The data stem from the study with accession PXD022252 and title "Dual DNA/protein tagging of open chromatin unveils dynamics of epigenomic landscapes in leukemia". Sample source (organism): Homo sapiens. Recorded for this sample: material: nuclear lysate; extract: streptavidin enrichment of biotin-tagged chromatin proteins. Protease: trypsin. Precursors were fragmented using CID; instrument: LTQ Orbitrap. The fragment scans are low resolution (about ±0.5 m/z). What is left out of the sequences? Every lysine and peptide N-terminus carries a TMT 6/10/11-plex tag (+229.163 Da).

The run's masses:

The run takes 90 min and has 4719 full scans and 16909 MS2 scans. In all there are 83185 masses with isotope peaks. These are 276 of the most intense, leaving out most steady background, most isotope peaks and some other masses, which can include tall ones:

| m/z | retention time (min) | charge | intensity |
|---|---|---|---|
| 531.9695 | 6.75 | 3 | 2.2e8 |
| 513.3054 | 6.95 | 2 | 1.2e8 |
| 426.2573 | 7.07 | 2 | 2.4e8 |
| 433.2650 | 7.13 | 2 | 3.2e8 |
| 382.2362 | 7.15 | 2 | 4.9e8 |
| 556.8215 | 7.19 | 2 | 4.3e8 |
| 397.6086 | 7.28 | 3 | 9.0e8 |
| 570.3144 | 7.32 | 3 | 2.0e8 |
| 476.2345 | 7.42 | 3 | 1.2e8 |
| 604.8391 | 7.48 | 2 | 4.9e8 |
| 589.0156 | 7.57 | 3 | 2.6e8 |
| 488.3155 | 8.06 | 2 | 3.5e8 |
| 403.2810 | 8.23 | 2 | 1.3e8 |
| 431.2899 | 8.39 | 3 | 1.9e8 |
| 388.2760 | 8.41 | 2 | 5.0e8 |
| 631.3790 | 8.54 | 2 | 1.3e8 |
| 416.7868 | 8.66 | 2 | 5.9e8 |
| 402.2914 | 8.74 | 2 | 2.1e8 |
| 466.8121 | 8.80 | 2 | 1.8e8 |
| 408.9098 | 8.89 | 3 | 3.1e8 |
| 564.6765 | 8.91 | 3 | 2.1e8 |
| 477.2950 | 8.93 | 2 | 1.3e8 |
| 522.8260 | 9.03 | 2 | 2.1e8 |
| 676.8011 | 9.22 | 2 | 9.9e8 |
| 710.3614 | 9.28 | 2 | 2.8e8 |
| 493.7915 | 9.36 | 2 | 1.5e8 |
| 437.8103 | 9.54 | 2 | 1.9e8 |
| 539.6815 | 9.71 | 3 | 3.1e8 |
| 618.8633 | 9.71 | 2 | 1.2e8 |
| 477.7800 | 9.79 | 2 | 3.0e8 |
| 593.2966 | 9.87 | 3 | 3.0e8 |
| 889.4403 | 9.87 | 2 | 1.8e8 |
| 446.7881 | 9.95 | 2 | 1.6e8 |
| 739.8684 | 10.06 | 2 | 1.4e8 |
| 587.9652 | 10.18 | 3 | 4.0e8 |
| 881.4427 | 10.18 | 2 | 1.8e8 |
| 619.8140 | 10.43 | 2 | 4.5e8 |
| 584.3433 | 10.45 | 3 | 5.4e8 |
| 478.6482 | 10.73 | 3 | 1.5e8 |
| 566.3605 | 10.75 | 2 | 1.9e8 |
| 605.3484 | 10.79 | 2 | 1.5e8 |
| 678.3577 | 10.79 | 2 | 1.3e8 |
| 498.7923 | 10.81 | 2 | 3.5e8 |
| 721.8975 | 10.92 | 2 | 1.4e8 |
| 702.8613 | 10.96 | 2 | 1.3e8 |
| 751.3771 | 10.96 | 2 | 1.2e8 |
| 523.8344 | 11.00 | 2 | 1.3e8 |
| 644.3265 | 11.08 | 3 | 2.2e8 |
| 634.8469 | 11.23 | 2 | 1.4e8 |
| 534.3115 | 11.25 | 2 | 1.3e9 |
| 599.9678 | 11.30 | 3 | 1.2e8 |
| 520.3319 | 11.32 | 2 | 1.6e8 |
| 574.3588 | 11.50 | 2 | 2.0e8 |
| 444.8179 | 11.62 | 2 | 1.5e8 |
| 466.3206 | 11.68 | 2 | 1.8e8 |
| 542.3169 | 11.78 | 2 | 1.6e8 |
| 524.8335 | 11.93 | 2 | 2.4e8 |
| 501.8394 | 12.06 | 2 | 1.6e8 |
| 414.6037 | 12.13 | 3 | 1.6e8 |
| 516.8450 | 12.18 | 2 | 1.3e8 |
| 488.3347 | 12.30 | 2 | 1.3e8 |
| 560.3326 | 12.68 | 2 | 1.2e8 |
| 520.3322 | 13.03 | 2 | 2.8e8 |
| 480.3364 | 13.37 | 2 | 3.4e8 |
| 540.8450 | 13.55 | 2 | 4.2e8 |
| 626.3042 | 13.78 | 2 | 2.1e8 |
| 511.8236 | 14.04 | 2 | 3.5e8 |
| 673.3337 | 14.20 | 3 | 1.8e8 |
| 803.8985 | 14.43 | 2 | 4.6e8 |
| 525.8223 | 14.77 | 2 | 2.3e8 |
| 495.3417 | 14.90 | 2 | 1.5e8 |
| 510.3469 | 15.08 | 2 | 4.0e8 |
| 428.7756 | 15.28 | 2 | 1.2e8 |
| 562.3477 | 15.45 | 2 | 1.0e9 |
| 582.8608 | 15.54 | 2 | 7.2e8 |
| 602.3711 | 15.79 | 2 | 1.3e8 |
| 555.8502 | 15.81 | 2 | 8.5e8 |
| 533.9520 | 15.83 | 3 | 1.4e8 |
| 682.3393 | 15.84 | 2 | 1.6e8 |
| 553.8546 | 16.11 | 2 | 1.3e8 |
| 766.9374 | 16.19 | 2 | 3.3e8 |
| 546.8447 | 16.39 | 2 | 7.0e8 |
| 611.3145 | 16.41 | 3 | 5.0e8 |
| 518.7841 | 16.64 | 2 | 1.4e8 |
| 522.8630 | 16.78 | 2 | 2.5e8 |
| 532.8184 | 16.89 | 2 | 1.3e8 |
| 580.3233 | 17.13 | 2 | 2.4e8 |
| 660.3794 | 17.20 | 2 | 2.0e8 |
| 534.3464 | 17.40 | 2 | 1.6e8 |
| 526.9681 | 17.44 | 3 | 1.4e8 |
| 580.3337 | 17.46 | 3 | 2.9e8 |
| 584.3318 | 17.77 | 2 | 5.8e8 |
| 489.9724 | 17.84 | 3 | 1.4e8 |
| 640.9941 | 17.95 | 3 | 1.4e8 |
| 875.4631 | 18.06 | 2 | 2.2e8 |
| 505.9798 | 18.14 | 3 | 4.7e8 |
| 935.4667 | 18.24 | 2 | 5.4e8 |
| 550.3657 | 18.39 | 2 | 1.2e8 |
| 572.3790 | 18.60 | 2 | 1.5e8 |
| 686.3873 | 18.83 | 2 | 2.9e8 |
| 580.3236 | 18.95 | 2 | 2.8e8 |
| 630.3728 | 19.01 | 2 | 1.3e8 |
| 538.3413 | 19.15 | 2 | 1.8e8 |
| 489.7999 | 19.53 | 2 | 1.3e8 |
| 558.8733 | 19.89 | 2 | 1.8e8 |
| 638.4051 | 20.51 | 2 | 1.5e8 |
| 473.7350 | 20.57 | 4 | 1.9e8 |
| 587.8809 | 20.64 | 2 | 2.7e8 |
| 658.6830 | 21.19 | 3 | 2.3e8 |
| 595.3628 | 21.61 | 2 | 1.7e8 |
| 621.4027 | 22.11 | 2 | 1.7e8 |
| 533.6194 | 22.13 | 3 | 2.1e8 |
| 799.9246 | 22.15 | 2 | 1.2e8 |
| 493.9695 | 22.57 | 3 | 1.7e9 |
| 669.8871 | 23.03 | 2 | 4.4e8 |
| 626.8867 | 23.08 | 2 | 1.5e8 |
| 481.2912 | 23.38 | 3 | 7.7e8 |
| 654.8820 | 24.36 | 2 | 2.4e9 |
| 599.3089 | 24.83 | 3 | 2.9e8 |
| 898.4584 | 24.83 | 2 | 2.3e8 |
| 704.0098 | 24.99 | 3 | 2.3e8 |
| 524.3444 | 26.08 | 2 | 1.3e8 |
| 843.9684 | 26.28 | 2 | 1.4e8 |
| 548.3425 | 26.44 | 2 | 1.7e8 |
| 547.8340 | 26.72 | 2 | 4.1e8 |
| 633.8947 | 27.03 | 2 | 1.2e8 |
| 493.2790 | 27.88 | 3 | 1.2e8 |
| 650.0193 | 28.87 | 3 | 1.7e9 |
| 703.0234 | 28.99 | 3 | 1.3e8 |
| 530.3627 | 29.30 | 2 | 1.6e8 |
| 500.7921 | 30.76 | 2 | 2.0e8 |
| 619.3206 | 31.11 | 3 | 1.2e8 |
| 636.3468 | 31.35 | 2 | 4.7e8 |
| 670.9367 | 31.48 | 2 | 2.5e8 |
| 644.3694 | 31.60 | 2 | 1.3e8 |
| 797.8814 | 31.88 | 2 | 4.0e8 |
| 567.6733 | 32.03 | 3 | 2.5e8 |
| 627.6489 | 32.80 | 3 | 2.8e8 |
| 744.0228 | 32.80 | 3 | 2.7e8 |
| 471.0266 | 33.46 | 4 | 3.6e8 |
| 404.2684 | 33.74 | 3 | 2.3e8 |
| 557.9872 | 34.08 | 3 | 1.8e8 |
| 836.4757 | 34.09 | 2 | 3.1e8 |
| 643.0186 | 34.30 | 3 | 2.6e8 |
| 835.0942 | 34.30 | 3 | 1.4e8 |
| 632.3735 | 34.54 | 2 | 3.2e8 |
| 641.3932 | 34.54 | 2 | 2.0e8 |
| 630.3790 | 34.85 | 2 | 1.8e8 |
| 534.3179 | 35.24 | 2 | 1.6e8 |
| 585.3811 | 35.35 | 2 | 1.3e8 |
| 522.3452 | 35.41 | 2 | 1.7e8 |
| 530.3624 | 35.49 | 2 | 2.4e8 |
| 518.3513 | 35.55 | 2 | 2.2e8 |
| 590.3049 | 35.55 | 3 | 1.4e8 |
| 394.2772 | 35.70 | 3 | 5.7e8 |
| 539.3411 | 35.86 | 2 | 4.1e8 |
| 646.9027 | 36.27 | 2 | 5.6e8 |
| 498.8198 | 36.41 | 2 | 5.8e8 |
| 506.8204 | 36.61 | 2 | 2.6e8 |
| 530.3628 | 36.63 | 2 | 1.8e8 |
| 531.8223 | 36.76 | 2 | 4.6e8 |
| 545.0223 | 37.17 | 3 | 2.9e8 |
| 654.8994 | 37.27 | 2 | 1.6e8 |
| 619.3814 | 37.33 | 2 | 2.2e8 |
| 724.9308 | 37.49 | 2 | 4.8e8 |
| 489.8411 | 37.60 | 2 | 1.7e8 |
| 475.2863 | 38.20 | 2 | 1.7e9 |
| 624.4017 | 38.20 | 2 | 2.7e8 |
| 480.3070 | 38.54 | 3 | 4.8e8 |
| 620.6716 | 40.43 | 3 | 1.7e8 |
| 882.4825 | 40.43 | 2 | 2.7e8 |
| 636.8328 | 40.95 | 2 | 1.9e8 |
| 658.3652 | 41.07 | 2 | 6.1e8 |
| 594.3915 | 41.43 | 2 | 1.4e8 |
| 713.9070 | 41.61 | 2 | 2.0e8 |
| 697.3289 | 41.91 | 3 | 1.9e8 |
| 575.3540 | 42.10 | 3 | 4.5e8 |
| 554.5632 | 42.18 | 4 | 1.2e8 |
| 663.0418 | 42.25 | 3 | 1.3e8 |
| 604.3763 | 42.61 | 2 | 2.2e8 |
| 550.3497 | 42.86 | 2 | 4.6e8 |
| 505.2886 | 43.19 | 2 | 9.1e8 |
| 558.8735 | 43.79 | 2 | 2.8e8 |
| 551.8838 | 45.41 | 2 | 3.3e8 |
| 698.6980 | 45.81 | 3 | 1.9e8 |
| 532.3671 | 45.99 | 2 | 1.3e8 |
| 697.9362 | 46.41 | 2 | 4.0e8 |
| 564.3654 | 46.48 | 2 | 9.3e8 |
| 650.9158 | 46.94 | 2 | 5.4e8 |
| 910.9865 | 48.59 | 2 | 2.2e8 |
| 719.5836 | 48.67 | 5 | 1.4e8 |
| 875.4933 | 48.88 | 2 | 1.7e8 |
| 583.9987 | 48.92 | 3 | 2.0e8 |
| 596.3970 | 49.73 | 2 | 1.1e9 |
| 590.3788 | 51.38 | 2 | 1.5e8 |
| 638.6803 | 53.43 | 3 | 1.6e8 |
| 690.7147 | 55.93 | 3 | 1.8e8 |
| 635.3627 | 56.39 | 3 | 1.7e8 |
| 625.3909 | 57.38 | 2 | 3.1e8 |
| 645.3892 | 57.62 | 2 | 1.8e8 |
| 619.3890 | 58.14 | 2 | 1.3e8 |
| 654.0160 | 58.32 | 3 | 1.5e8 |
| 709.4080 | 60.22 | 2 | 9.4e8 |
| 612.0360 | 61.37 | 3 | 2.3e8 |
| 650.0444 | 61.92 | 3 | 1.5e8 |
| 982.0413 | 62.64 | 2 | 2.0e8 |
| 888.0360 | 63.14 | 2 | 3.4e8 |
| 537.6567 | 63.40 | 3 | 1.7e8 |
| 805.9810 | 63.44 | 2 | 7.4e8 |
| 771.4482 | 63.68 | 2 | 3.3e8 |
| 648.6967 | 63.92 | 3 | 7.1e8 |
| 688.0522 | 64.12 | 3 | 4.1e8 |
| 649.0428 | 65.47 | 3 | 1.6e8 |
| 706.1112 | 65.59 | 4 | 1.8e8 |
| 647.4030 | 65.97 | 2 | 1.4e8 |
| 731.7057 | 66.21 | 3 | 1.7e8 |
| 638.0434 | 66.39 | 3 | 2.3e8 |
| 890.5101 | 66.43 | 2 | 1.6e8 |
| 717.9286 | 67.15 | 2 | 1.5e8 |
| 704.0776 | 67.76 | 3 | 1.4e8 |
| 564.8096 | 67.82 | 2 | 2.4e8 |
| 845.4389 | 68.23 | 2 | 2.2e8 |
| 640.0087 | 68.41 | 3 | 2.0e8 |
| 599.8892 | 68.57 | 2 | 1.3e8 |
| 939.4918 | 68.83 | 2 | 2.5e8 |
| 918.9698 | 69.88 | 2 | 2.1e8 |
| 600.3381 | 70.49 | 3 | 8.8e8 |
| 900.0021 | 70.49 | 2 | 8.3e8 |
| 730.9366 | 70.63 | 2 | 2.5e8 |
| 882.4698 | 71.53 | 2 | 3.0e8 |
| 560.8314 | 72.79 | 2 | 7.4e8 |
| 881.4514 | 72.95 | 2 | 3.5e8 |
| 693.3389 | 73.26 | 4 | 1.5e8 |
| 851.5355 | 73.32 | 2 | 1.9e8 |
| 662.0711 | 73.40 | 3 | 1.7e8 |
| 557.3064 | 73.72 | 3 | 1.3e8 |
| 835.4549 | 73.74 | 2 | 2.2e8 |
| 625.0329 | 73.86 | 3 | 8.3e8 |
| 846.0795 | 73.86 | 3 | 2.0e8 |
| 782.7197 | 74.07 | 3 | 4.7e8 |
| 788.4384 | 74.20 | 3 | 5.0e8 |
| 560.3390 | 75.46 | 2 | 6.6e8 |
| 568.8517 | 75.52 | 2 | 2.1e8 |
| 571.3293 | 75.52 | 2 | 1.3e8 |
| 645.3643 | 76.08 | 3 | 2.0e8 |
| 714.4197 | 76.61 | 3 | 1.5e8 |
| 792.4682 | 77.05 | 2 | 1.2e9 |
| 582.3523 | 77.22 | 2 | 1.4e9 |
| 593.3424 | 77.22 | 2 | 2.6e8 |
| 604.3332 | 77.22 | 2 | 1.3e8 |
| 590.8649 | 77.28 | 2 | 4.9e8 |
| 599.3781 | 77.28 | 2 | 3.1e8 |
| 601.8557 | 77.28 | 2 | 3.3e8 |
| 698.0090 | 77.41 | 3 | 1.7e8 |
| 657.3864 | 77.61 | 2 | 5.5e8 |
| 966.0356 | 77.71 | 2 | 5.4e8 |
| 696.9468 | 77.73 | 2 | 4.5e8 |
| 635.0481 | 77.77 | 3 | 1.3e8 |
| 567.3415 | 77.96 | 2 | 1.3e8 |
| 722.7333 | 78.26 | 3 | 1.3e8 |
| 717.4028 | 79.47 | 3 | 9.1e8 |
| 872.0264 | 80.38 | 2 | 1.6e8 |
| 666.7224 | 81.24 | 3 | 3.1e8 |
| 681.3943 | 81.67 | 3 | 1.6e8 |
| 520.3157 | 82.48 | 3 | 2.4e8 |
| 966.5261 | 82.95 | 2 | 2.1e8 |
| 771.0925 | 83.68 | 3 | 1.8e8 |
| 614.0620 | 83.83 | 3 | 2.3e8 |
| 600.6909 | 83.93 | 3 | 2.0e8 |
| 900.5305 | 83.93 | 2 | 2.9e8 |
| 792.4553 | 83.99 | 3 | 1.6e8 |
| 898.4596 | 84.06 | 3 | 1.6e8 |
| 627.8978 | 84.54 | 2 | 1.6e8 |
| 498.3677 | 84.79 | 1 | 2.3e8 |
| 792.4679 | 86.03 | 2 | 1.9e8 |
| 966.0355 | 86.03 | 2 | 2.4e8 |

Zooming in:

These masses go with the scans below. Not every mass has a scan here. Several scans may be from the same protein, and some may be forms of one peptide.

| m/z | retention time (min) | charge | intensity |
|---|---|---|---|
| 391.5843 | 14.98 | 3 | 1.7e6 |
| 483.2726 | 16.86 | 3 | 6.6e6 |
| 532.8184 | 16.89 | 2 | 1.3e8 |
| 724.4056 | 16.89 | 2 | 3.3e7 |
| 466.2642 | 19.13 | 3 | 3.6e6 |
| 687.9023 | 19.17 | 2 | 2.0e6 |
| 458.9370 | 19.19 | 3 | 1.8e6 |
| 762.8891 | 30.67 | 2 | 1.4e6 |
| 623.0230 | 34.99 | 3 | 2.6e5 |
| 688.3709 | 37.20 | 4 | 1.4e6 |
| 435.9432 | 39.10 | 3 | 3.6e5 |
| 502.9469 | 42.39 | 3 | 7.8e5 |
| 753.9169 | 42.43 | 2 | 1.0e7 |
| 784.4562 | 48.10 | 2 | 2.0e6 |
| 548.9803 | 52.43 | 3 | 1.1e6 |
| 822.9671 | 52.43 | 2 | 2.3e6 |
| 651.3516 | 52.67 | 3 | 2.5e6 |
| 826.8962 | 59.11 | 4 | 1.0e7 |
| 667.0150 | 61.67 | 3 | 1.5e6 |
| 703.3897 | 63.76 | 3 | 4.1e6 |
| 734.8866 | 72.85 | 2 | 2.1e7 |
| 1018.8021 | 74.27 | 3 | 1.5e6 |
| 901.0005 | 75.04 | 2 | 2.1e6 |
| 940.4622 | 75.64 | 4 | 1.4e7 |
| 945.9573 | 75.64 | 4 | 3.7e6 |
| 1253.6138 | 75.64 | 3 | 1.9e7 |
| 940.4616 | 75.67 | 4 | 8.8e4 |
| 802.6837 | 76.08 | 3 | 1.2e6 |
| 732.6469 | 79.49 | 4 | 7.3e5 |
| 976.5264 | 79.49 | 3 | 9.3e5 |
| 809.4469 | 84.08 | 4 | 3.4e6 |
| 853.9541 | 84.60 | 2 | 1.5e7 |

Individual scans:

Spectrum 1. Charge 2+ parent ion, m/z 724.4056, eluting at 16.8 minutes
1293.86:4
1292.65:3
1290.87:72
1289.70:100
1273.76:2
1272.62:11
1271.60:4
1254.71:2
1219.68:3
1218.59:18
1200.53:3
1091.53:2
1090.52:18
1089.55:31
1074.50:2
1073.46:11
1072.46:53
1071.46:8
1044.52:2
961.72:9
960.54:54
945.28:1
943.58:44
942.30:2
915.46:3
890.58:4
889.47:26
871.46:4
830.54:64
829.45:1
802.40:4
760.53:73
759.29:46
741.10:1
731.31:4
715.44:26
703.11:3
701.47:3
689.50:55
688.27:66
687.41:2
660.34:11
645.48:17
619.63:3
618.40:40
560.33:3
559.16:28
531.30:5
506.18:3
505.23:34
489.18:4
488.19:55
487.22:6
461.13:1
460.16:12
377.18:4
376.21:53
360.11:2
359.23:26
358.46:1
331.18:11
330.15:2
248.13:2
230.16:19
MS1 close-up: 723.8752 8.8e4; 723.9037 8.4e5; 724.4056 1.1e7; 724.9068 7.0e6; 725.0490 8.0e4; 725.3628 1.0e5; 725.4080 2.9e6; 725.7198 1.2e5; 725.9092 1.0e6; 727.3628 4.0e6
Best candidate: EEAEAALEK (99%)
Peaks accounted for:
mz,ion
376.21,y1 +K
505.23,y2 +E
618.40,y3 +L
760.53,y5 +AA
889.47,y6 +E
960.54,y7 +A
1089.55,y8 +E
488.19,b2 +EE
559.16,b3 +A
688.27,b4 +E
759.29,b5 +A
943.58,b7 +AL
1072.46,b8 +E
487.22,y2-18
871.46,y6-18
1071.46,y8-18
331.18,a1
460.16,a2
531.30,a3
660.34,a4
731.31,a5
802.40,a6
915.46,a7
1044.52,a8
359.23,b1 or y1-17
715.44,precursor-18^2+
377.18,y1 isotope
489.18,b2 isotope
506.18,y2 isotope
560.33,b3 isotope
890.58,y6 isotope
961.72,y7 isotope
1073.46,b8 isotope
1090.52,y8 isotope

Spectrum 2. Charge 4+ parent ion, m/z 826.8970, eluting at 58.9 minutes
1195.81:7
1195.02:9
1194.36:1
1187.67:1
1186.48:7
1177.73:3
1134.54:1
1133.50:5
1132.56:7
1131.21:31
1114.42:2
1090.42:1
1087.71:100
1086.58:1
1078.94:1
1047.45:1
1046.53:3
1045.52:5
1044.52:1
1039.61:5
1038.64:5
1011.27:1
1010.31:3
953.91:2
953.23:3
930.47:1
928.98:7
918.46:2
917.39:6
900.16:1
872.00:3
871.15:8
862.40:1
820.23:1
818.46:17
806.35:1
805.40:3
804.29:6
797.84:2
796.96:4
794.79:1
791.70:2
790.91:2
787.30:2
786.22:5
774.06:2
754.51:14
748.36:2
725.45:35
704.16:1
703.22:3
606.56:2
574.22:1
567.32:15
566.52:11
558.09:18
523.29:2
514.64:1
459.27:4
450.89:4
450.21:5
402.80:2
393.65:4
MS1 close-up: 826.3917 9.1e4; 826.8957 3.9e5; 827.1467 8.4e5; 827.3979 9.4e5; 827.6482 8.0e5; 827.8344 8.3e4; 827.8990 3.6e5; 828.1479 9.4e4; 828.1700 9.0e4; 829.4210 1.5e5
Best candidate: GEASETLQSPGYDPSRPESFFQQSFQR (90%)
Peaks accounted for:
mz,ion
450.21,y3 +FQR
1038.64,y17^2+
1195.02,y20^2+ +QSP
703.22,b5
804.29,b6 +T
917.39,b7 +L
1045.52,b8 +Q
1132.56,b9 +S
459.27,a3
725.45,b12^2+ or y18^3+
704.16,b5 isotope
805.40,b6 isotope
918.46,b7 isotope
1046.53,b8 isotope
1133.50,b9 isotope

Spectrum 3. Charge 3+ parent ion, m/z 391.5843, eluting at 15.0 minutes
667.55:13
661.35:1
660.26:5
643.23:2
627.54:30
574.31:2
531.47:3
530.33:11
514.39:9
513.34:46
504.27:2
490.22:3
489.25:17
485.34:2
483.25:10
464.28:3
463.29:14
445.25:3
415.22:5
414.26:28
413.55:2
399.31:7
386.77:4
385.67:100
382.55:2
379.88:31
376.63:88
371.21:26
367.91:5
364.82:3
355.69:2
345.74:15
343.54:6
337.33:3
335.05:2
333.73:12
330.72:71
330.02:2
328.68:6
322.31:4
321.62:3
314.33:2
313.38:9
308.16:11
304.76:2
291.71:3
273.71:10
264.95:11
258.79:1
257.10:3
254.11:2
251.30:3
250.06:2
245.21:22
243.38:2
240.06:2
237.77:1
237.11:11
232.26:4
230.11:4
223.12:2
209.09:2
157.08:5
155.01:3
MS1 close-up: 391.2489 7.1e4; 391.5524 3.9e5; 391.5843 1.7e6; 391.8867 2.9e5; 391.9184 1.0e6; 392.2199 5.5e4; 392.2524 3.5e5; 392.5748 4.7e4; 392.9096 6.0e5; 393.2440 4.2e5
Best candidate: SPIVGNK (45%); else SPVIGNK (30%)
The order of two neighbouring residues is in doubt.
Peaks accounted for, taking the likeliest candidate:
mz,ion
414.26,b2 +SP
530.33,y3-17
385.67,precursor-18^3+
415.22,b2 isotope
531.47,y3-17 isotope

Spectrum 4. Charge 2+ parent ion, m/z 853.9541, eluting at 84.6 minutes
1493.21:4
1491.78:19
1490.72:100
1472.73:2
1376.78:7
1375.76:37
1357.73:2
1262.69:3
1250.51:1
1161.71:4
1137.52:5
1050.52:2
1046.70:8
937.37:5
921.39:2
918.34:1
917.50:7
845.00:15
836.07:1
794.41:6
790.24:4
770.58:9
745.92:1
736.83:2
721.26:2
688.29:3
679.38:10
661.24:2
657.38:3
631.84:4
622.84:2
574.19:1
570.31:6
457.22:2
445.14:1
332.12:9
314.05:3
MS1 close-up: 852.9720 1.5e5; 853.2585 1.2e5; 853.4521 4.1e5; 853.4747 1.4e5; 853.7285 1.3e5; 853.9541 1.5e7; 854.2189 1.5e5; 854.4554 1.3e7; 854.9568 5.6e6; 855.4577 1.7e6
Best candidate: NLLSLFEDTLDPT (99%)
Peaks accounted for:
mz,ion
332.12,y3 +DPT
445.14,y4 +L
661.24,y6 +DT
790.24,y7 +E
937.37,y8 +F
1137.52,y10 +SL
570.31,b3 +NLL
657.38,b4 +S
770.58,b5 +L
917.50,b6 +F
1046.70,b7 +E
1161.71,b8 +D
1262.69,b9 +T
1375.76,b10 +L
1490.72,b11 +D
314.05,y3-18
1357.73,b10-18
1472.73,b11-18
845.00,precursor-18^2+
918.34,b6 isotope
1376.78,b10 isotope
1491.78,b11 isotope

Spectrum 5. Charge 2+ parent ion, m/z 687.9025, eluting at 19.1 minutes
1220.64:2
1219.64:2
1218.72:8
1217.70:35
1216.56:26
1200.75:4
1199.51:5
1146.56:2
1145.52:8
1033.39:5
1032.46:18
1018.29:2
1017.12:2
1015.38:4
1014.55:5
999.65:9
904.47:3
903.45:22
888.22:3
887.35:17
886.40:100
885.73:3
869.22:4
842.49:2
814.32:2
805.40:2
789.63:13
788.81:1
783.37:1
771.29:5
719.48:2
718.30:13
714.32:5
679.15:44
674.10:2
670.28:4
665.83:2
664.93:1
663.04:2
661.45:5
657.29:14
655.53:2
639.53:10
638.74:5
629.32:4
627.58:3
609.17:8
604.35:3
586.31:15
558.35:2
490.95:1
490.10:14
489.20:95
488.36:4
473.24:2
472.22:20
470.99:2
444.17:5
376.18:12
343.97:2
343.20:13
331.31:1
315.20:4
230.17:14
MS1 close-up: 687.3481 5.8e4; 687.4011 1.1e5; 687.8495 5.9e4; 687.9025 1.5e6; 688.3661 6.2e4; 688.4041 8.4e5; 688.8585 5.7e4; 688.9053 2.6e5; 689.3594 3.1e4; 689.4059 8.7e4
Best candidate: LENAGGDLK (99%)
Peaks accounted for:
mz,ion
376.18,y1 +K
489.20,y2 +L
604.35,y3 +D
661.45,y4 +G
718.30,y5 +G
903.45,y7 +NA
1032.46,y8 +E
343.20,b1 +L
472.22,b2 +E
586.31,b3 +N
657.29,b4 +A
714.32,b5 +G
886.40,b7 +GD
999.65,b8 +L
1014.55,y8-18
315.20,a1
444.17,a2
629.32,a4
679.15,precursor-18^2+
473.24,b2 isotope
490.10,y2 isotope
719.48,y5 isotope
887.35,b7 isotope
904.47,y7 isotope
1033.39,y8 isotope

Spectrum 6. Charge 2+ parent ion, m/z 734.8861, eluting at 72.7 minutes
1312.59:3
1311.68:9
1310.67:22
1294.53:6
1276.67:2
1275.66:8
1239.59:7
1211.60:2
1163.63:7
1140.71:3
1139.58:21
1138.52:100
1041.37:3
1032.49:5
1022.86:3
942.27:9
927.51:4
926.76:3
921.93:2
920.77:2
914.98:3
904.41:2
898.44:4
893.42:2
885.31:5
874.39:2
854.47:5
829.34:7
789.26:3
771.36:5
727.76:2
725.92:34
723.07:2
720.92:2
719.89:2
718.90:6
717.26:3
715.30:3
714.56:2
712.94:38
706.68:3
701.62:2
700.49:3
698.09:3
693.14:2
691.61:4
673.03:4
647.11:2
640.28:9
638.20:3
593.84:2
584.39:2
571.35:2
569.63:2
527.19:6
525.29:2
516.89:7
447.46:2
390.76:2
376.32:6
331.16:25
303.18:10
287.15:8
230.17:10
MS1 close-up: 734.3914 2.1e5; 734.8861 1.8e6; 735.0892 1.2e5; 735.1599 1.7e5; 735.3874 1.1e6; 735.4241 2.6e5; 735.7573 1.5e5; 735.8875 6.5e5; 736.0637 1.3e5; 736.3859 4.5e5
Best candidate: TPVLMNFMMR (99%)
Peaks accounted for:
mz,ion
698.09,y5
829.34,y6 +M
942.27,y7 +L
1041.37,y8 +V
1138.52,y9 +P
331.16,b1 +T
527.19,b3 +PV
640.28,b4 +L
771.36,b5 +M
885.31,b6 +N
1032.49,b7 +F
1163.63,b8 +M
1294.53,b9 +M
303.18,a1
725.92,precursor-18^2+
1139.58,y9 isotope

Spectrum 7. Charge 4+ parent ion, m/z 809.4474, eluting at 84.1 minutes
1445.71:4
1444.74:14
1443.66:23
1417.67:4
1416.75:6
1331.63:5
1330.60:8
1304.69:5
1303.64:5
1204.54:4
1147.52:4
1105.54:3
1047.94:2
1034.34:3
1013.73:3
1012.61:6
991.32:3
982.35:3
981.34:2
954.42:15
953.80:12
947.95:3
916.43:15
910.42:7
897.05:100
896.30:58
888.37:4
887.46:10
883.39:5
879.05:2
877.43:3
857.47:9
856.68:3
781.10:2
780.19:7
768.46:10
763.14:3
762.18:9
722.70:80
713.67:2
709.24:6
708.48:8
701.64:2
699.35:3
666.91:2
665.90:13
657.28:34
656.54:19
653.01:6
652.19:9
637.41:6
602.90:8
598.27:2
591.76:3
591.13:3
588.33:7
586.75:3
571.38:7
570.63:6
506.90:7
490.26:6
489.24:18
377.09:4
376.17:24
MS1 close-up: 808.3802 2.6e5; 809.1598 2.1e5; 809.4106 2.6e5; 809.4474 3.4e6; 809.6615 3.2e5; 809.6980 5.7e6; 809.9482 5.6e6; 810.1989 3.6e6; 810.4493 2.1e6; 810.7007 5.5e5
Best candidate: TFITSDFMTGIPATPGNEIPVEVVLK (90%)
Peaks accounted for:
mz,ion
376.17,y1 +K
489.24,y2 +L
588.33,y3 +V
1012.61,y7
506.90,y7^2+
762.18,y12^2+
1330.60,b10
665.90,b10^2+
1443.66,b11 +I
722.70,b11^2+
571.38,y3-17
887.46,y15-18^2+
896.30,y15^2+ or b15-18^2+
377.09,y1 isotope
490.26,y2 isotope
1013.73,y7 isotope
1331.63,b10 isotope
1444.74,b11 isotope

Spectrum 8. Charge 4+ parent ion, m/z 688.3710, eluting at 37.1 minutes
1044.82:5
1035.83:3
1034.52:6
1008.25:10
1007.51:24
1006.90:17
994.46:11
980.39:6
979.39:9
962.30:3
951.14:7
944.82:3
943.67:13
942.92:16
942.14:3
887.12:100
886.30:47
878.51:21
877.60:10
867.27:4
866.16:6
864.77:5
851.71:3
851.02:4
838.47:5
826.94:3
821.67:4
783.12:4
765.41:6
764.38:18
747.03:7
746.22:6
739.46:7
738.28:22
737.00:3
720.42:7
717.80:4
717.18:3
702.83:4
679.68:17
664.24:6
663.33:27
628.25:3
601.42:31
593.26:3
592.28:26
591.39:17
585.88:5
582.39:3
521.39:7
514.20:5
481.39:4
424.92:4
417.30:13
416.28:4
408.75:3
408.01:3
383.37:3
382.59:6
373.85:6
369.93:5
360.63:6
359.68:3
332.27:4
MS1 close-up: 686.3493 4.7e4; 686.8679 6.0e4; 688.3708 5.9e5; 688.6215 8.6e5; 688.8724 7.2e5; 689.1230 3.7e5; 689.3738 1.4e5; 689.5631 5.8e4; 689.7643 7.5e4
Best candidate: SGFAATSQPGPR(+28.03)LPFIQHSQNPR (60%)
Peaks accounted for:
mz,ion
514.20,y4
601.42,y5 +S
738.28,y6 +H
591.39,y15^3+
994.46,y17^2+ +SQ
521.39,b3 +SGF
592.28,b4 +A
663.33,b5 +A
942.92,b16^2+
1007.51,b17^2+ +Q
764.38,b6 or b13^2+
877.60,b15-18^2+ or y15-18^2+
886.30,y15^2+ or b15^2+
979.39,y8 or b8
593.26,b4 isotope
664.24,b5 isotope
739.46,y6 isotope

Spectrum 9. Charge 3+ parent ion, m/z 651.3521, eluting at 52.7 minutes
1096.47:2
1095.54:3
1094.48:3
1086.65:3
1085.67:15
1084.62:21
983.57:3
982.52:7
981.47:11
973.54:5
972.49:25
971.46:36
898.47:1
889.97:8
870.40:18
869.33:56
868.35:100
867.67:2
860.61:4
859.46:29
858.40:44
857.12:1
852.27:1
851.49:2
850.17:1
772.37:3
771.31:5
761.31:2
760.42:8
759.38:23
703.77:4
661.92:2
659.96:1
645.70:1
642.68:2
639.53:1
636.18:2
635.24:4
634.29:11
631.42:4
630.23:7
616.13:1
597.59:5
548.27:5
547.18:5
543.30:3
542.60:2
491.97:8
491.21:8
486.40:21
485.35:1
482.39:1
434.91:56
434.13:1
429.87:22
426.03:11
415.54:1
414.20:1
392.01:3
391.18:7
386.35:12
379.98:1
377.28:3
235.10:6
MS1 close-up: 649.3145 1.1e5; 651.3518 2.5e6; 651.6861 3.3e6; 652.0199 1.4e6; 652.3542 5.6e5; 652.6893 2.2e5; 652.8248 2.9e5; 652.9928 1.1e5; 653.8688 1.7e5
Best candidate: ALTDEVIIPHSGWER (99%)
Peaks accounted for:
mz,ion
547.18,y4
634.29,y5 +S
771.31,y6 +H
868.35,y7 +P
434.91,y7^2+
981.47,y8 +I
491.21,y8^2+
1094.48,y9 +I
548.27,y9^2+
661.92,y11^2+ +EV
630.23,b4
759.38,b5 +E
858.40,b6 +V
429.87,b6^2+
971.46,b7 +I
486.40,b7^2+
1084.62,b8 +I
386.35,a2 or y6^2+
635.24,y5 isotope
760.42,b5 isotope
772.37,y6 isotope
859.46,b6 isotope
869.33,y7 isotope
972.49,b7 isotope
982.52,y8 isotope
1085.67,b8 isotope

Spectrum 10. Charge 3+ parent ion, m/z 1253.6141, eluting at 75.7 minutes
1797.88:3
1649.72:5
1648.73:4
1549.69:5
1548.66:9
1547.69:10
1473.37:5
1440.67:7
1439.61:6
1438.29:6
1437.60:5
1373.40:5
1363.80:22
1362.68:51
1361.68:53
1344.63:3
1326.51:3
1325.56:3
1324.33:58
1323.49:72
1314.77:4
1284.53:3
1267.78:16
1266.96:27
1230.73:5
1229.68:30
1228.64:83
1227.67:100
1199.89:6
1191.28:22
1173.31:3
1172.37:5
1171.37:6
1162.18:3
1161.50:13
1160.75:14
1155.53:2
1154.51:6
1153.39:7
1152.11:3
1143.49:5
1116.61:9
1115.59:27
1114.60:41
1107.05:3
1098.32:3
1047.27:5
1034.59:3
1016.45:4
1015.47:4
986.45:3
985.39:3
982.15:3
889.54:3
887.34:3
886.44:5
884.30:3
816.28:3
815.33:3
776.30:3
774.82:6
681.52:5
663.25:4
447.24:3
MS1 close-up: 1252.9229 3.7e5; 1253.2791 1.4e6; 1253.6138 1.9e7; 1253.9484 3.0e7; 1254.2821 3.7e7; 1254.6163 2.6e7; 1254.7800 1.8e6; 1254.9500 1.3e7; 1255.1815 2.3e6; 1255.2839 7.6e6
Best candidate: QESLQAEVIPDPMEGEQTWPTEEELSEAK (99%)
Peaks accounted for:
mz,ion
447.24,y2 +AK
663.25,y4 +SE
776.30,y5 +L
1034.59,y7 +EE
1361.68,y10 +PTE
681.52,y10^2+
1547.69,y11 +W
1648.73,y12 +T
982.15,y15^2+ +GEQ
1160.75,y18^2+ +PME
1266.96,y20^2+ +PD
1323.49,y21^2+ +I
815.33,b5
886.44,b6 +A
1015.47,b7 +E
1114.60,b8 +V
1227.67,b9 +I
1439.61,b11 +PD
1016.45,y7-18
1344.63,y10-17
1649.72,b13-18
887.34,b6 isotope
1115.59,b8 isotope
1228.64,b9 isotope
1362.68,y10 isotope

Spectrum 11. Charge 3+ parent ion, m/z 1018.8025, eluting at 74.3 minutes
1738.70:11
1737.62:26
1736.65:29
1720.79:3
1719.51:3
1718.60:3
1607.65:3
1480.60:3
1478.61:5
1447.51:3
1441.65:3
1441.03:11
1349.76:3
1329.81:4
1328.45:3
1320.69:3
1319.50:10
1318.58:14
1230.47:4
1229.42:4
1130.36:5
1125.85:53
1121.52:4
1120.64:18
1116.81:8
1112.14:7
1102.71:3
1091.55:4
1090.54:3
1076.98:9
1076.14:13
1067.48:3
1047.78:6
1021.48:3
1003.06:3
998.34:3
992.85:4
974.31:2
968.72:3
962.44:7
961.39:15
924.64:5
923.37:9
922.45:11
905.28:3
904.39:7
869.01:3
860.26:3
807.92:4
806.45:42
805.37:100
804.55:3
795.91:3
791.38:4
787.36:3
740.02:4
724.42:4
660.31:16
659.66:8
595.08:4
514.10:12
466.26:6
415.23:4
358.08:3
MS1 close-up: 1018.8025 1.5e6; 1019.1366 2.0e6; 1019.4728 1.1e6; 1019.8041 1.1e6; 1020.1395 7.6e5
Best candidate: SPS(+79.97)PLMVVDNEEEPMEGVPLEQYR (45%); else S(+79.97)PSPLMVVDNEEEPMEGVPLEQYR (45%)
Localization is not certain.
Peaks accounted for, taking the likeliest candidate:
mz,ion
466.26,y3 +QYR
595.08,y4 +E
805.37,y6 +PL
961.39,y8 +GV
1090.54,y9 +E
1318.58,y11 +PM
1447.51,y12 +E
724.42,y12^2+
791.38,b5
922.45,b6 +M
1021.48,b7 +V
1120.64,b8 +V
1349.76,b10 +DN
1478.61,b11 +E
1607.65,b12 +E
804.55,b12^2+
1736.65,b13 +E
1076.14,b17^2+
1125.85,b18^2+ +V
1441.03,b23^2+
787.36,y6-18
1718.60,b13-18
998.34,b16-98^2+
660.31,b4-18 or y11^2+
806.45,y6 isotope
962.44,y8 isotope
1121.52,b8 isotope
1319.50,y11 isotope
1719.51,b13-18 isotope
1737.62,b13 isotope

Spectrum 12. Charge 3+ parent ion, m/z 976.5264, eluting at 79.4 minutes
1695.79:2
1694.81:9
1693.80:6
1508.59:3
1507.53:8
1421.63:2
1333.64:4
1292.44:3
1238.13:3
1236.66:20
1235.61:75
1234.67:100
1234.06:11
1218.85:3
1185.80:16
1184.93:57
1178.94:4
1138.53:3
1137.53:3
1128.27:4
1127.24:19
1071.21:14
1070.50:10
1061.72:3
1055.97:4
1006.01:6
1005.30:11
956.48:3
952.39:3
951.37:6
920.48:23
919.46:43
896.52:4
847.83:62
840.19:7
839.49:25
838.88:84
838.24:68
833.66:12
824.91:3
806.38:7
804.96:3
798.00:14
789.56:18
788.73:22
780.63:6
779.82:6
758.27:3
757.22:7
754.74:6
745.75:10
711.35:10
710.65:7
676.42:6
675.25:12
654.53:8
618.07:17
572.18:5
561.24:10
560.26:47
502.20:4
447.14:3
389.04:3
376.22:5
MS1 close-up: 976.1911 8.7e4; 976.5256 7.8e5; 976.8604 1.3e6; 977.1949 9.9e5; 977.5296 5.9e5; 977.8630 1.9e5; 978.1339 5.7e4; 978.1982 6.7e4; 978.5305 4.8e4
Best candidate: DINPHIPQYISSVPWYIDPSK (99%)
Peaks accounted for:
mz,ion
376.22,y1 +K
560.26,y3 +PS
675.25,y4 +D
951.37,y6 +YI
1137.53,y7 +W
1234.67,y8 +P
618.07,y8^2+
1333.64,y9 +V
956.48,y14^2+
1005.30,y15^2+ +P
1292.44,y20^2+
572.18,b3 +DIN
806.38,b5 +PH
919.46,b6 +I
654.53,b9^2+ +PQY
798.00,b12^2+ +ISS
1693.80,b13 +V
847.83,b13^2+
1070.50,b16^2+ +PWY
1127.24,b17^2+ +I
1184.93,b18^2+ +D
711.35,y10^2+ or b10^2+
838.88,b13-18^2+ or b13-17^2+
1507.53,y11 or b11
561.24,y3 isotope
676.42,y4 isotope
920.48,b6 isotope
952.39,y6 isotope

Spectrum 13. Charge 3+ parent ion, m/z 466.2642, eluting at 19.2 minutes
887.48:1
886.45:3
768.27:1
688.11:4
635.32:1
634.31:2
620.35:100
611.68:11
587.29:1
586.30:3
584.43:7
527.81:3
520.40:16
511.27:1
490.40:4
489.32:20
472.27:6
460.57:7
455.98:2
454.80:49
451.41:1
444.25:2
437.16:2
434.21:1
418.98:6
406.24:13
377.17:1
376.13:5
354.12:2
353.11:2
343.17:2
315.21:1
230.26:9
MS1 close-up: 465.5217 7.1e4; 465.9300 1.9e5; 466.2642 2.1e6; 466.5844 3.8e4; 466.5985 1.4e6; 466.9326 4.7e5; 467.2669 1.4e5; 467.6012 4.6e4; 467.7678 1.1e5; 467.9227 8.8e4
Compared with scan 5, the neutral mass is about 21.98 Da heavier. Shared peaks include that scan's b1, b2, b3, y1 and y2.
Best candidate: LENAGGDLK plus a sodium ion in place of a proton (+21.982 Da), site not determined (90%)
Peaks accounted for:
mz,ion
376.13,y1 +K
489.32,y2 +L
406.24,y6^2+
527.81,y8^2+ +EN
343.17,b1 +L
472.27,b2 +E
586.30,b3 +N
454.80,b7^2+
460.57,precursor-18^3+
377.17,y1 isotope
490.40,y2 isotope
587.29,b3 isotope

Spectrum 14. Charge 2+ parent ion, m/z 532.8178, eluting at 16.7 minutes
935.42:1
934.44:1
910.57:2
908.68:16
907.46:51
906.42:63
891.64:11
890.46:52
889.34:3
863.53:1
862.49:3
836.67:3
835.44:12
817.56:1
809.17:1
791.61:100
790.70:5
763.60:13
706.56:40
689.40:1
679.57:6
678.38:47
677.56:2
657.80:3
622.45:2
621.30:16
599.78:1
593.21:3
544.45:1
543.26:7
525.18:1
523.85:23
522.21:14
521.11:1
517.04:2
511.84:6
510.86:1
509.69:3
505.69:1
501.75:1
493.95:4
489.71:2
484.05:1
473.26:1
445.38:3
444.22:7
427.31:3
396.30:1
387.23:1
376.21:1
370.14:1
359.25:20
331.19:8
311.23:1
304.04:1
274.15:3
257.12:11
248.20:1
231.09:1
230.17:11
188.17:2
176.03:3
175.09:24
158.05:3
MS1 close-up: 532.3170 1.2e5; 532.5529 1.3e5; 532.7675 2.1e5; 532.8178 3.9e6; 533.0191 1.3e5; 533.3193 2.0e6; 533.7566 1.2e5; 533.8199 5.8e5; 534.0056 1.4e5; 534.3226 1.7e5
Best candidate: EYVGIVR (99%)
Peaks accounted for:
mz,ion
175.09,y1 +R
274.15,y2 +V
444.22,y4 +GI
543.26,y5 +V
706.56,y6 +Y
359.25,b1 +E
522.21,b2 +Y
621.30,b3 +V
678.38,b4 +G
791.61,b5 +I
890.46,b6 +V
158.05,y1-17
257.12,y2-17
427.31,y4-17
331.19,a1
593.21,a3
862.49,a6
523.85,precursor-18^2+
445.38,y4 isotope
544.45,y5 isotope
622.45,b3 isotope
679.57,b4 isotope
891.64,b6 isotope

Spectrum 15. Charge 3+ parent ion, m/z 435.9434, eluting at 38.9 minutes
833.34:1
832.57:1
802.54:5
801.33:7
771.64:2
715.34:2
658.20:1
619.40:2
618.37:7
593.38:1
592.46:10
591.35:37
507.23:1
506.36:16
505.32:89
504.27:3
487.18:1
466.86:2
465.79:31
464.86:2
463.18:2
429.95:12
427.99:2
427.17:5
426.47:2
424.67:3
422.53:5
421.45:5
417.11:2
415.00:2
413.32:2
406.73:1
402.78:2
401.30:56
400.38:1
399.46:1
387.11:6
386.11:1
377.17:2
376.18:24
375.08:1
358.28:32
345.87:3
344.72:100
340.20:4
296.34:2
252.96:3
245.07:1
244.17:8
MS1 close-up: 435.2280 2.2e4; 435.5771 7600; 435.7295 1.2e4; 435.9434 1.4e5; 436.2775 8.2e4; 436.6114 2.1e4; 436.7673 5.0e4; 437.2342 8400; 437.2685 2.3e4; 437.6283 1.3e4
Best candidate: VVYPLEK (95%)
Peaks accounted for:
mz,ion
376.18,y1 +K
505.32,y2 +E
618.37,y3 +L
591.35,b3 +VVY
344.72,b4^2+ +P
801.33,b5 +L
401.30,b5^2+
465.79,b6^2+ +E
244.17,y2-18^2+
358.28,y4^2+ or y1-18
429.95,precursor-18^3+
377.17,y1 isotope
506.36,y2 isotope
592.46,b3 isotope
619.40,y3 isotope

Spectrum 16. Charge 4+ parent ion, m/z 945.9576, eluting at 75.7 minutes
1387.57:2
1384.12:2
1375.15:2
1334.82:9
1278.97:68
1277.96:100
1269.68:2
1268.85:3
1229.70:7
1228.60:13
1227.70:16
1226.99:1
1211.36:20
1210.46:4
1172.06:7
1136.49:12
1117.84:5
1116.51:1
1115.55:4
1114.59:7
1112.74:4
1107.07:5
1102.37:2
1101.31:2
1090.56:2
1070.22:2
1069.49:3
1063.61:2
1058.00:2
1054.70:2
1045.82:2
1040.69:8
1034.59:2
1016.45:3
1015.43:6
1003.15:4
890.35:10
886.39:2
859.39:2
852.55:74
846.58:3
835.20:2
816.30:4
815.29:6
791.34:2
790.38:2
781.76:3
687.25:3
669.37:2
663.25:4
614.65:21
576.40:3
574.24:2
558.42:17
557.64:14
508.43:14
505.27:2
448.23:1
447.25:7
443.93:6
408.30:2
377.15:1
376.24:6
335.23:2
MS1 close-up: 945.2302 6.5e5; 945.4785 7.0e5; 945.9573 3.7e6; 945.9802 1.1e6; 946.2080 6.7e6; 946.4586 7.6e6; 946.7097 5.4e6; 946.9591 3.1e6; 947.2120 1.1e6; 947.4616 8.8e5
Best candidate: QESLQAEVIPDPMEGEQTWPTEEELSEAK + a sodium ion in place of a proton (+21.982 Da) (site open) (40%)
Peaks accounted for:
mz,ion
376.24,y1 +K
447.25,y2 +A
576.40,y3 +E
663.25,y4 +S
1277.96,y20^2+
574.24,b3 +QES
687.25,b4 +L
815.29,b5 +Q
1015.43,b7 +AE
508.43,b7^2+
1114.59,b8 +V
557.64,b8^2+
1227.70,b9 +I
614.65,b9^2+
1003.15,b16^2+
377.15,y1 isotope
448.23,y2 isotope
816.30,b5 isotope
1115.55,b8 isotope
1228.60,b9 isotope

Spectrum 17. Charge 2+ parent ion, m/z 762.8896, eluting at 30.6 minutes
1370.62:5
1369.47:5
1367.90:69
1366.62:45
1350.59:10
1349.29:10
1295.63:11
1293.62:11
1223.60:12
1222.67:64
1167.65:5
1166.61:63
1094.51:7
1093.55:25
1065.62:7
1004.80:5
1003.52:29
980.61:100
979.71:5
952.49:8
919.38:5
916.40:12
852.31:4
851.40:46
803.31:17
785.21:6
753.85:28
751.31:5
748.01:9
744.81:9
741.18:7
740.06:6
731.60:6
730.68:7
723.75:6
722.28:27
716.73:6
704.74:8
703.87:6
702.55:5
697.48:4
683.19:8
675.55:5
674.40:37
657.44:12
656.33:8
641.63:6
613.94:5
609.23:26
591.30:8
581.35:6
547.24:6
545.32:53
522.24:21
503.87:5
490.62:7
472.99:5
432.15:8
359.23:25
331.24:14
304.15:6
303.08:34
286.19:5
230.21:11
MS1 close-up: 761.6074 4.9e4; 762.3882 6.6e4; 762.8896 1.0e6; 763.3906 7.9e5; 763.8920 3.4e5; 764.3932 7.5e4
Best candidate: EYSIEEIEAGR (99%)
Peaks accounted for:
mz,ion
303.08,y3 +AGR
432.15,y4 +E
545.32,y5 +I
674.40,y6 +E
803.31,y7 +E
916.40,y8 +I
1003.52,y9 +S
1166.61,y10 +Y
359.23,b1 +E
522.24,b2 +Y
609.23,b3 +S
722.28,b4 +I
851.40,b5 +E
980.61,b6 +E
1093.55,b7 +I
1222.67,b8 +E
1293.62,b9 +A
1350.59,b10 +G
286.19,y3-17
656.33,y6-18
657.44,y6-17
785.21,y7-18
591.30,b3-18
331.24,a1
581.35,a3
952.49,a6
1065.62,a7
753.85,precursor-18^2+
675.55,y6 isotope
852.31,b5 isotope
1094.51,b7 isotope
1167.65,y10 isotope
1223.60,b8 isotope

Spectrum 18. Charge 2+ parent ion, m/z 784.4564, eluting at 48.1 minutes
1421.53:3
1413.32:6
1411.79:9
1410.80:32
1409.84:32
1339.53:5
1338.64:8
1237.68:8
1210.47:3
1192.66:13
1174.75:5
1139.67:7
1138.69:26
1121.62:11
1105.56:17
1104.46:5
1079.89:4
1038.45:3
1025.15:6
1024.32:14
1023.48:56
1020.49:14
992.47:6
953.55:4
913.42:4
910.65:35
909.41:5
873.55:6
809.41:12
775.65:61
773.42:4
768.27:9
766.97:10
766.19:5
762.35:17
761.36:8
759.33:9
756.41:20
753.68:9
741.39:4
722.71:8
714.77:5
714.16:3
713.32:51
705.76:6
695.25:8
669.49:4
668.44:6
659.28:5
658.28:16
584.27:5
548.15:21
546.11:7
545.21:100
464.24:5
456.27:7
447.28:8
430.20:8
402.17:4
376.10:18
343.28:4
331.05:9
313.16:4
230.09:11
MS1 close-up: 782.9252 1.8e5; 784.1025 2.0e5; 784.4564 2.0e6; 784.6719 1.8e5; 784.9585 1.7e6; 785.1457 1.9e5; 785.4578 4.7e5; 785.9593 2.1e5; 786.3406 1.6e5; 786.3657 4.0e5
Best candidate: TVDITNFTAK (99%)
Peaks accounted for:
mz,ion
376.10,y1 +K
447.28,y2 +A
548.15,y3 +T
695.25,y4 +F
809.41,y5 +N
910.65,y6 +T
1023.48,y7 +I
1138.69,y8 +D
1237.68,y9 +V
331.05,b1 +T
545.21,b3 +VD
658.28,b4 +I
759.33,b5 +T
873.55,b6 +N
1020.49,b7 +F
1121.62,b8 +T
1192.66,b9 +A
741.39,b5-18
1104.46,b8-17
402.17,a2
992.47,a7
775.65,precursor-18^2+
546.11,b3 isotope
659.28,b4 isotope
1024.32,y7 isotope
1139.67,y8 isotope

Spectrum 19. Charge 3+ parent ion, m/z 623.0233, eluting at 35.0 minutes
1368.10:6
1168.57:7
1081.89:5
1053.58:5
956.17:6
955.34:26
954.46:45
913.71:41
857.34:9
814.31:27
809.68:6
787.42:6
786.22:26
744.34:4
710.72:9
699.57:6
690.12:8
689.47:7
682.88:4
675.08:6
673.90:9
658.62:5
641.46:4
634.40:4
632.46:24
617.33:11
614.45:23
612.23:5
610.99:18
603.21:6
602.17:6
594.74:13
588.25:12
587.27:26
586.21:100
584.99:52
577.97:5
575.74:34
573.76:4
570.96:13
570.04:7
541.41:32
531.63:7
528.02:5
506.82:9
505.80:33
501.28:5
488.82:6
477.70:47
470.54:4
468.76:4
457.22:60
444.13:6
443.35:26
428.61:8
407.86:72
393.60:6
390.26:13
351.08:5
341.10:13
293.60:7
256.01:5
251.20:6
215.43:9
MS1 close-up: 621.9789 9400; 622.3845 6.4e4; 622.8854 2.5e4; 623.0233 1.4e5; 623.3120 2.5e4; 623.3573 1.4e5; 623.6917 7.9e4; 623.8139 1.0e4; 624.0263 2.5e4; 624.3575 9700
Best candidate: RDLAEVPASIPVNTR (99%)
Peaks accounted for:
mz,ion
390.26,y3 +NTR
586.21,y5 +PV
293.60,y5^2+
786.22,y7 +SI
393.60,y7^2+
857.34,y8 +A
954.46,y9 +P
477.70,y9^2+
1053.58,y10 +V
501.28,b2 +RD
251.20,b2^2+
614.45,b3 +L
814.31,b5 +AE
407.86,b5^2+
913.71,b6 +V
457.22,b6^2+
505.80,b7^2+ +P
541.41,b8^2+ +A
1168.57,b9 +S
584.99,b9^2+
641.46,b10^2+ +I
690.12,b11^2+ +P
468.76,y9-18^2+
575.74,b9-18^2+
632.46,b10-18^2+
617.33,precursor-18^3+
587.27,y5 isotope
955.34,y9 isotope

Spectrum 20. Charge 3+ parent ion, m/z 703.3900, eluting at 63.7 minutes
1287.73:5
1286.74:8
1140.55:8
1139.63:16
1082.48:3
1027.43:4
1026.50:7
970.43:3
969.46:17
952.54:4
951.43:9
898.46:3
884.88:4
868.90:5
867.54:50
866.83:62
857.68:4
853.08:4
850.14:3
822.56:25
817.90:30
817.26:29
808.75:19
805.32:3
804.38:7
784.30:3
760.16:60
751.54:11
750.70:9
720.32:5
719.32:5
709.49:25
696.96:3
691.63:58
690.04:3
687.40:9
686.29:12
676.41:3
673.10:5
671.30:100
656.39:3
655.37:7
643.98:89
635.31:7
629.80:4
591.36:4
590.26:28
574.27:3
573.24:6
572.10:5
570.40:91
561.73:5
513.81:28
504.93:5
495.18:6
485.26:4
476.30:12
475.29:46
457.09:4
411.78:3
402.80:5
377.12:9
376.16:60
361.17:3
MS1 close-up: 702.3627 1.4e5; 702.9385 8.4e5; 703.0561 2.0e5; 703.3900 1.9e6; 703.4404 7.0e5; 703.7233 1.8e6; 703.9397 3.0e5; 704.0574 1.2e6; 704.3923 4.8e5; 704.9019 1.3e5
Best candidate: LNNVNNQLFMTDVK (99%)
Peaks accounted for:
mz,ion
376.16,y1 +K
475.29,y2 +V
590.26,y3 +D
691.63,y4 +T
822.56,y5 +M
411.78,y5^2+
969.46,y6 +F
485.26,y6^2+
1082.48,y7 +L
784.30,b5
898.46,b6 +N
1026.50,b7 +Q
513.81,b7^2+
1139.63,b8 +L
570.40,b8^2+
1286.74,b9 +F
643.98,b9^2+
709.49,b10^2+ +M
760.16,b11^2+ +T
817.90,b12^2+ +D
866.83,b13^2+ +V
804.38,y5-18
951.43,y6-18
750.70,b11-18^2+
377.12,y1 isotope
476.30,y2 isotope
591.36,y3 isotope
805.32,y5-18 isotope
970.43,y6 isotope
1027.43,b7 isotope
1140.55,b8 isotope
1287.73,b9 isotope

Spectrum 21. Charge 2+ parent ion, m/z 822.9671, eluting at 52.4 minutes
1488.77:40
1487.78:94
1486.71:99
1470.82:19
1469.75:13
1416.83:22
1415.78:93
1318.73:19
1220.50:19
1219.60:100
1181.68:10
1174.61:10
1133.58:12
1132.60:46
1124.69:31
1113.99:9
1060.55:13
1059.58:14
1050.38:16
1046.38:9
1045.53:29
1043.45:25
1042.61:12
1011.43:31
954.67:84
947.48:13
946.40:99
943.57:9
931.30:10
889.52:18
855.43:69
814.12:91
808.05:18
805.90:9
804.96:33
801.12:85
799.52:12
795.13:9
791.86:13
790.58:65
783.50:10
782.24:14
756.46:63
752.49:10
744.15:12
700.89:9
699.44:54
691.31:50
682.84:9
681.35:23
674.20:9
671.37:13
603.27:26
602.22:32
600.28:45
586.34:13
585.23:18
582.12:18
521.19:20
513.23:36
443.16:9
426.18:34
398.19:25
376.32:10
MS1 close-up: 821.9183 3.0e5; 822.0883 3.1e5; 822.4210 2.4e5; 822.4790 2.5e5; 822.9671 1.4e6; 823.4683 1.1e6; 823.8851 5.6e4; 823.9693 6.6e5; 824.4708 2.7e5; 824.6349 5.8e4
Best candidate: PVSSVGVVGLGTMGR (99%)
Peaks accounted for:
mz,ion
521.19,y5
691.31,y7 +GL
889.52,y9 +VV
946.40,y10 +G
1045.53,y11 +V
1132.60,y12 +S
1219.60,y13 +S
1318.73,y14 +V
426.18,b2 +PV
513.23,b3 +S
600.28,b4 +S
699.44,b5 +V
756.46,b6 +G
855.43,b7 +V
954.67,b8 +V
1011.43,b9 +G
1124.69,b10 +L
1181.68,b11 +G
1470.82,b14 +TMG
681.35,b5-18
398.19,a2
671.37,a5
814.12,precursor-18^2+
947.48,y10 isotope
1046.38,y11 isotope
1133.58,y12 isotope
1220.50,y13 isotope

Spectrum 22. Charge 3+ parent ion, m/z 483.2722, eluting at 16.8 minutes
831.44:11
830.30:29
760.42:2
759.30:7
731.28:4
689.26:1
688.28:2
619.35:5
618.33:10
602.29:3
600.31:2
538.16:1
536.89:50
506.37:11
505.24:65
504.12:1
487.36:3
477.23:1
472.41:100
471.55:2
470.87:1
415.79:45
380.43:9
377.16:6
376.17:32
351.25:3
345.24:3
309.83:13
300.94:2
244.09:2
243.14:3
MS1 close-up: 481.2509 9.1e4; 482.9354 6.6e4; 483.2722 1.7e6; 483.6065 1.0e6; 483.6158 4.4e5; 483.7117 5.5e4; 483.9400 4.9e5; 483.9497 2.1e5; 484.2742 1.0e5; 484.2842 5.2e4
Same neutral mass as scan 1, at another charge and at about the same time. The peaks in common include that scan's b4, b5, y1, y2, y3 and y5.
Best candidate: EEAEAALEK (99%)
Peaks accounted for:
mz,ion
376.17,y1 +K
505.24,y2 +E
618.33,y3 +L
309.83,y3^2+
345.24,y4^2+ +A
760.42,y5 +A
688.28,b4
759.30,b5 +A
830.30,b6 +A
415.79,b6^2+
472.41,b7^2+ +L
536.89,b8^2+ +E
487.36,y2-18
380.43,b5^2+ or y5^2+
377.16,y1 isotope
506.37,y2 isotope
619.35,y3 isotope
831.44,b6 isotope

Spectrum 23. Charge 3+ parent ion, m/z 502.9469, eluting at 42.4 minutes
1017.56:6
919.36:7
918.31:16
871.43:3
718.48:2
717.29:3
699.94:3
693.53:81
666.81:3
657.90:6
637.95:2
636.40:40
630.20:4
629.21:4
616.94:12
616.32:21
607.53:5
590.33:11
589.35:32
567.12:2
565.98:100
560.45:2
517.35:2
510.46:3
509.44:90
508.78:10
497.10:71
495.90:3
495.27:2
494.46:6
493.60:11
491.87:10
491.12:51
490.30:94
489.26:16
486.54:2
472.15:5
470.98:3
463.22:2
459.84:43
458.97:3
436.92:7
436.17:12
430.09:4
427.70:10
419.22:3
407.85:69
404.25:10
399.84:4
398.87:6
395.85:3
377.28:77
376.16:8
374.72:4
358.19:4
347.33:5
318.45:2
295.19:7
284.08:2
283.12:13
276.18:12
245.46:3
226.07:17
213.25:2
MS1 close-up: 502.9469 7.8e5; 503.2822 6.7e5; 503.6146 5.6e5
Best candidate: QMFGPQVLTTR (99%)
Peaks accounted for:
mz,ion
276.18,y2 +TR
377.28,y3 +T
490.30,y4 +L
589.35,y5 +V
295.19,y5^2+
407.85,y7^2+ +PQ
871.43,y8 +G
436.17,y8^2+
358.19,b1 +Q
489.26,b2 +M
636.40,b3 +F
395.85,b5^2+ +GP
459.84,b6^2+ +Q
1017.56,b7 +V
509.44,b7^2+
565.98,b8^2+ +L
616.32,b9^2+ +T
657.90,b10-18^2+
427.70,y8-17^2+ or y8-18^2+
497.10,precursor-18^3+
590.33,y5 isotope

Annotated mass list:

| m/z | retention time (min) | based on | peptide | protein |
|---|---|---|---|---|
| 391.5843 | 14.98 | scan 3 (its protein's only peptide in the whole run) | SPIVGNK (only a guess) | UNC80, if the peptide is right (rests on one peptide) |
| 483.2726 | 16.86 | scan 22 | EEAEAALEK | RMDN3 |
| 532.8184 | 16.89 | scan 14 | EYVGIVR | DKC1 |
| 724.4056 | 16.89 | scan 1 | EEAEAALEK | RMDN3 |
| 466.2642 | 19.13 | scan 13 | LENAGGDLK + a sodium ion in place of a proton (+21.982 Da) (site open) | GMPS |
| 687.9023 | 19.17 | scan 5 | LENAGGDLK | GMPS |
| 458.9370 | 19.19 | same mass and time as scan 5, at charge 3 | LENAGGDLK | GMPS |
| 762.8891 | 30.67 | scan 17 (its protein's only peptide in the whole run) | EYSIEEIEAGR | DYSF (rests on one peptide) |
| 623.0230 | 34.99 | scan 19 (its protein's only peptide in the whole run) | RDLAEVPASIPVNTR | LRRC4B (rests on one peptide) |
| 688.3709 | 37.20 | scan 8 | SGFAATSQPGPR(+28.03)LPFIQHSQNPR (uncertain) | GPS2, if the peptide is right |
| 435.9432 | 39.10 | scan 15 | VVYPLEK | DKC1 |
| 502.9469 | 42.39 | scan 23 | QMFGPQVLTTR | GPS2 |
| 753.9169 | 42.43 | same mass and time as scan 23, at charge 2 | QMFGPQVLTTR | GPS2 |
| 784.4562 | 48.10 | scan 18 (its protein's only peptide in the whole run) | TVDITNFTAK | MCPH1 (rests on one peptide) |
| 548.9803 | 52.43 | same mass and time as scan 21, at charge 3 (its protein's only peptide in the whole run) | PVSSVGVVGLGTMGR | EHHADH (rests on one peptide) |
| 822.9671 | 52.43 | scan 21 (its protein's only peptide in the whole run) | PVSSVGVVGLGTMGR | EHHADH (rests on one peptide) |
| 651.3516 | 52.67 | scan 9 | ALTDEVIIPHSGWER | CTNND1 |
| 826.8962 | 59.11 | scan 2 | GEASETLQSPGYDPSRPESFFQQSFQR | PKMYT1 |
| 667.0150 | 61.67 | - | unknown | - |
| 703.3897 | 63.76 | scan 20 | LNNVNNQLFMTDVK | ZNF292 |
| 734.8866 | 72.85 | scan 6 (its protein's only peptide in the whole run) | TPVLMNFMMR | GHITM (rests on one peptide) |
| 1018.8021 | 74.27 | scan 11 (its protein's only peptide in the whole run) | SPS(+79.97)PLMVVDNEEEPMEGVPLEQYR (site uncertain) | INO80B (rests on one peptide) |
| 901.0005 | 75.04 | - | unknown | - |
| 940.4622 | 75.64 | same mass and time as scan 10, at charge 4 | QESLQAEVIPDPMEGEQTWPTEEELSEAK | TSR1 |
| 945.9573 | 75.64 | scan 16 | QESLQAEVIPDPMEGEQTWPTEEELSEAK with a sodium ion in place of a proton (+21.982 Da); the site is not settled (only a guess) | TSR1, if the peptide is right |
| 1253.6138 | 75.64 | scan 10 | QESLQAEVIPDPMEGEQTWPTEEELSEAK | TSR1 |
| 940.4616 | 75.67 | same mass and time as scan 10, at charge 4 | QESLQAEVIPDPMEGEQTWPTEEELSEAK | TSR1 |
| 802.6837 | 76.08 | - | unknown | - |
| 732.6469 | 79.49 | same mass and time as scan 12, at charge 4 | DINPHIPQYISSVPWYIDPSK | SLU7 |
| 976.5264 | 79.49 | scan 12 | DINPHIPQYISSVPWYIDPSK | SLU7 |
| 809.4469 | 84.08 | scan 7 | TFITSDFMTGIPATPGNEIPVEVVLK | GMPS |
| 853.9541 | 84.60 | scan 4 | NLLSLFEDTLDPT | PKMYT1 |

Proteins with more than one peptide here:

- Scans 2 and 4: 2 peptides of Membrane-associated tyrosine- and threonine-specific cdc2-inhibitory kinase (PKMYT1, Q99640). These scans cover residues 86-112 and 487-499 of its 499 residues.
- Scans 5, 7 and 13: 2 peptides of GMP synthase [glutamine-hydrolyzing] (GMPS, P49915). These scans cover residues 10-18 and 639-664 of its 693 residues.
- Scans 14 and 15: 2 peptides of H/ACA ribonucleoprotein complex subunit DKC1 (DKC1, O60832). These scans cover residues 152-158 and 285-291 of its 514 residues.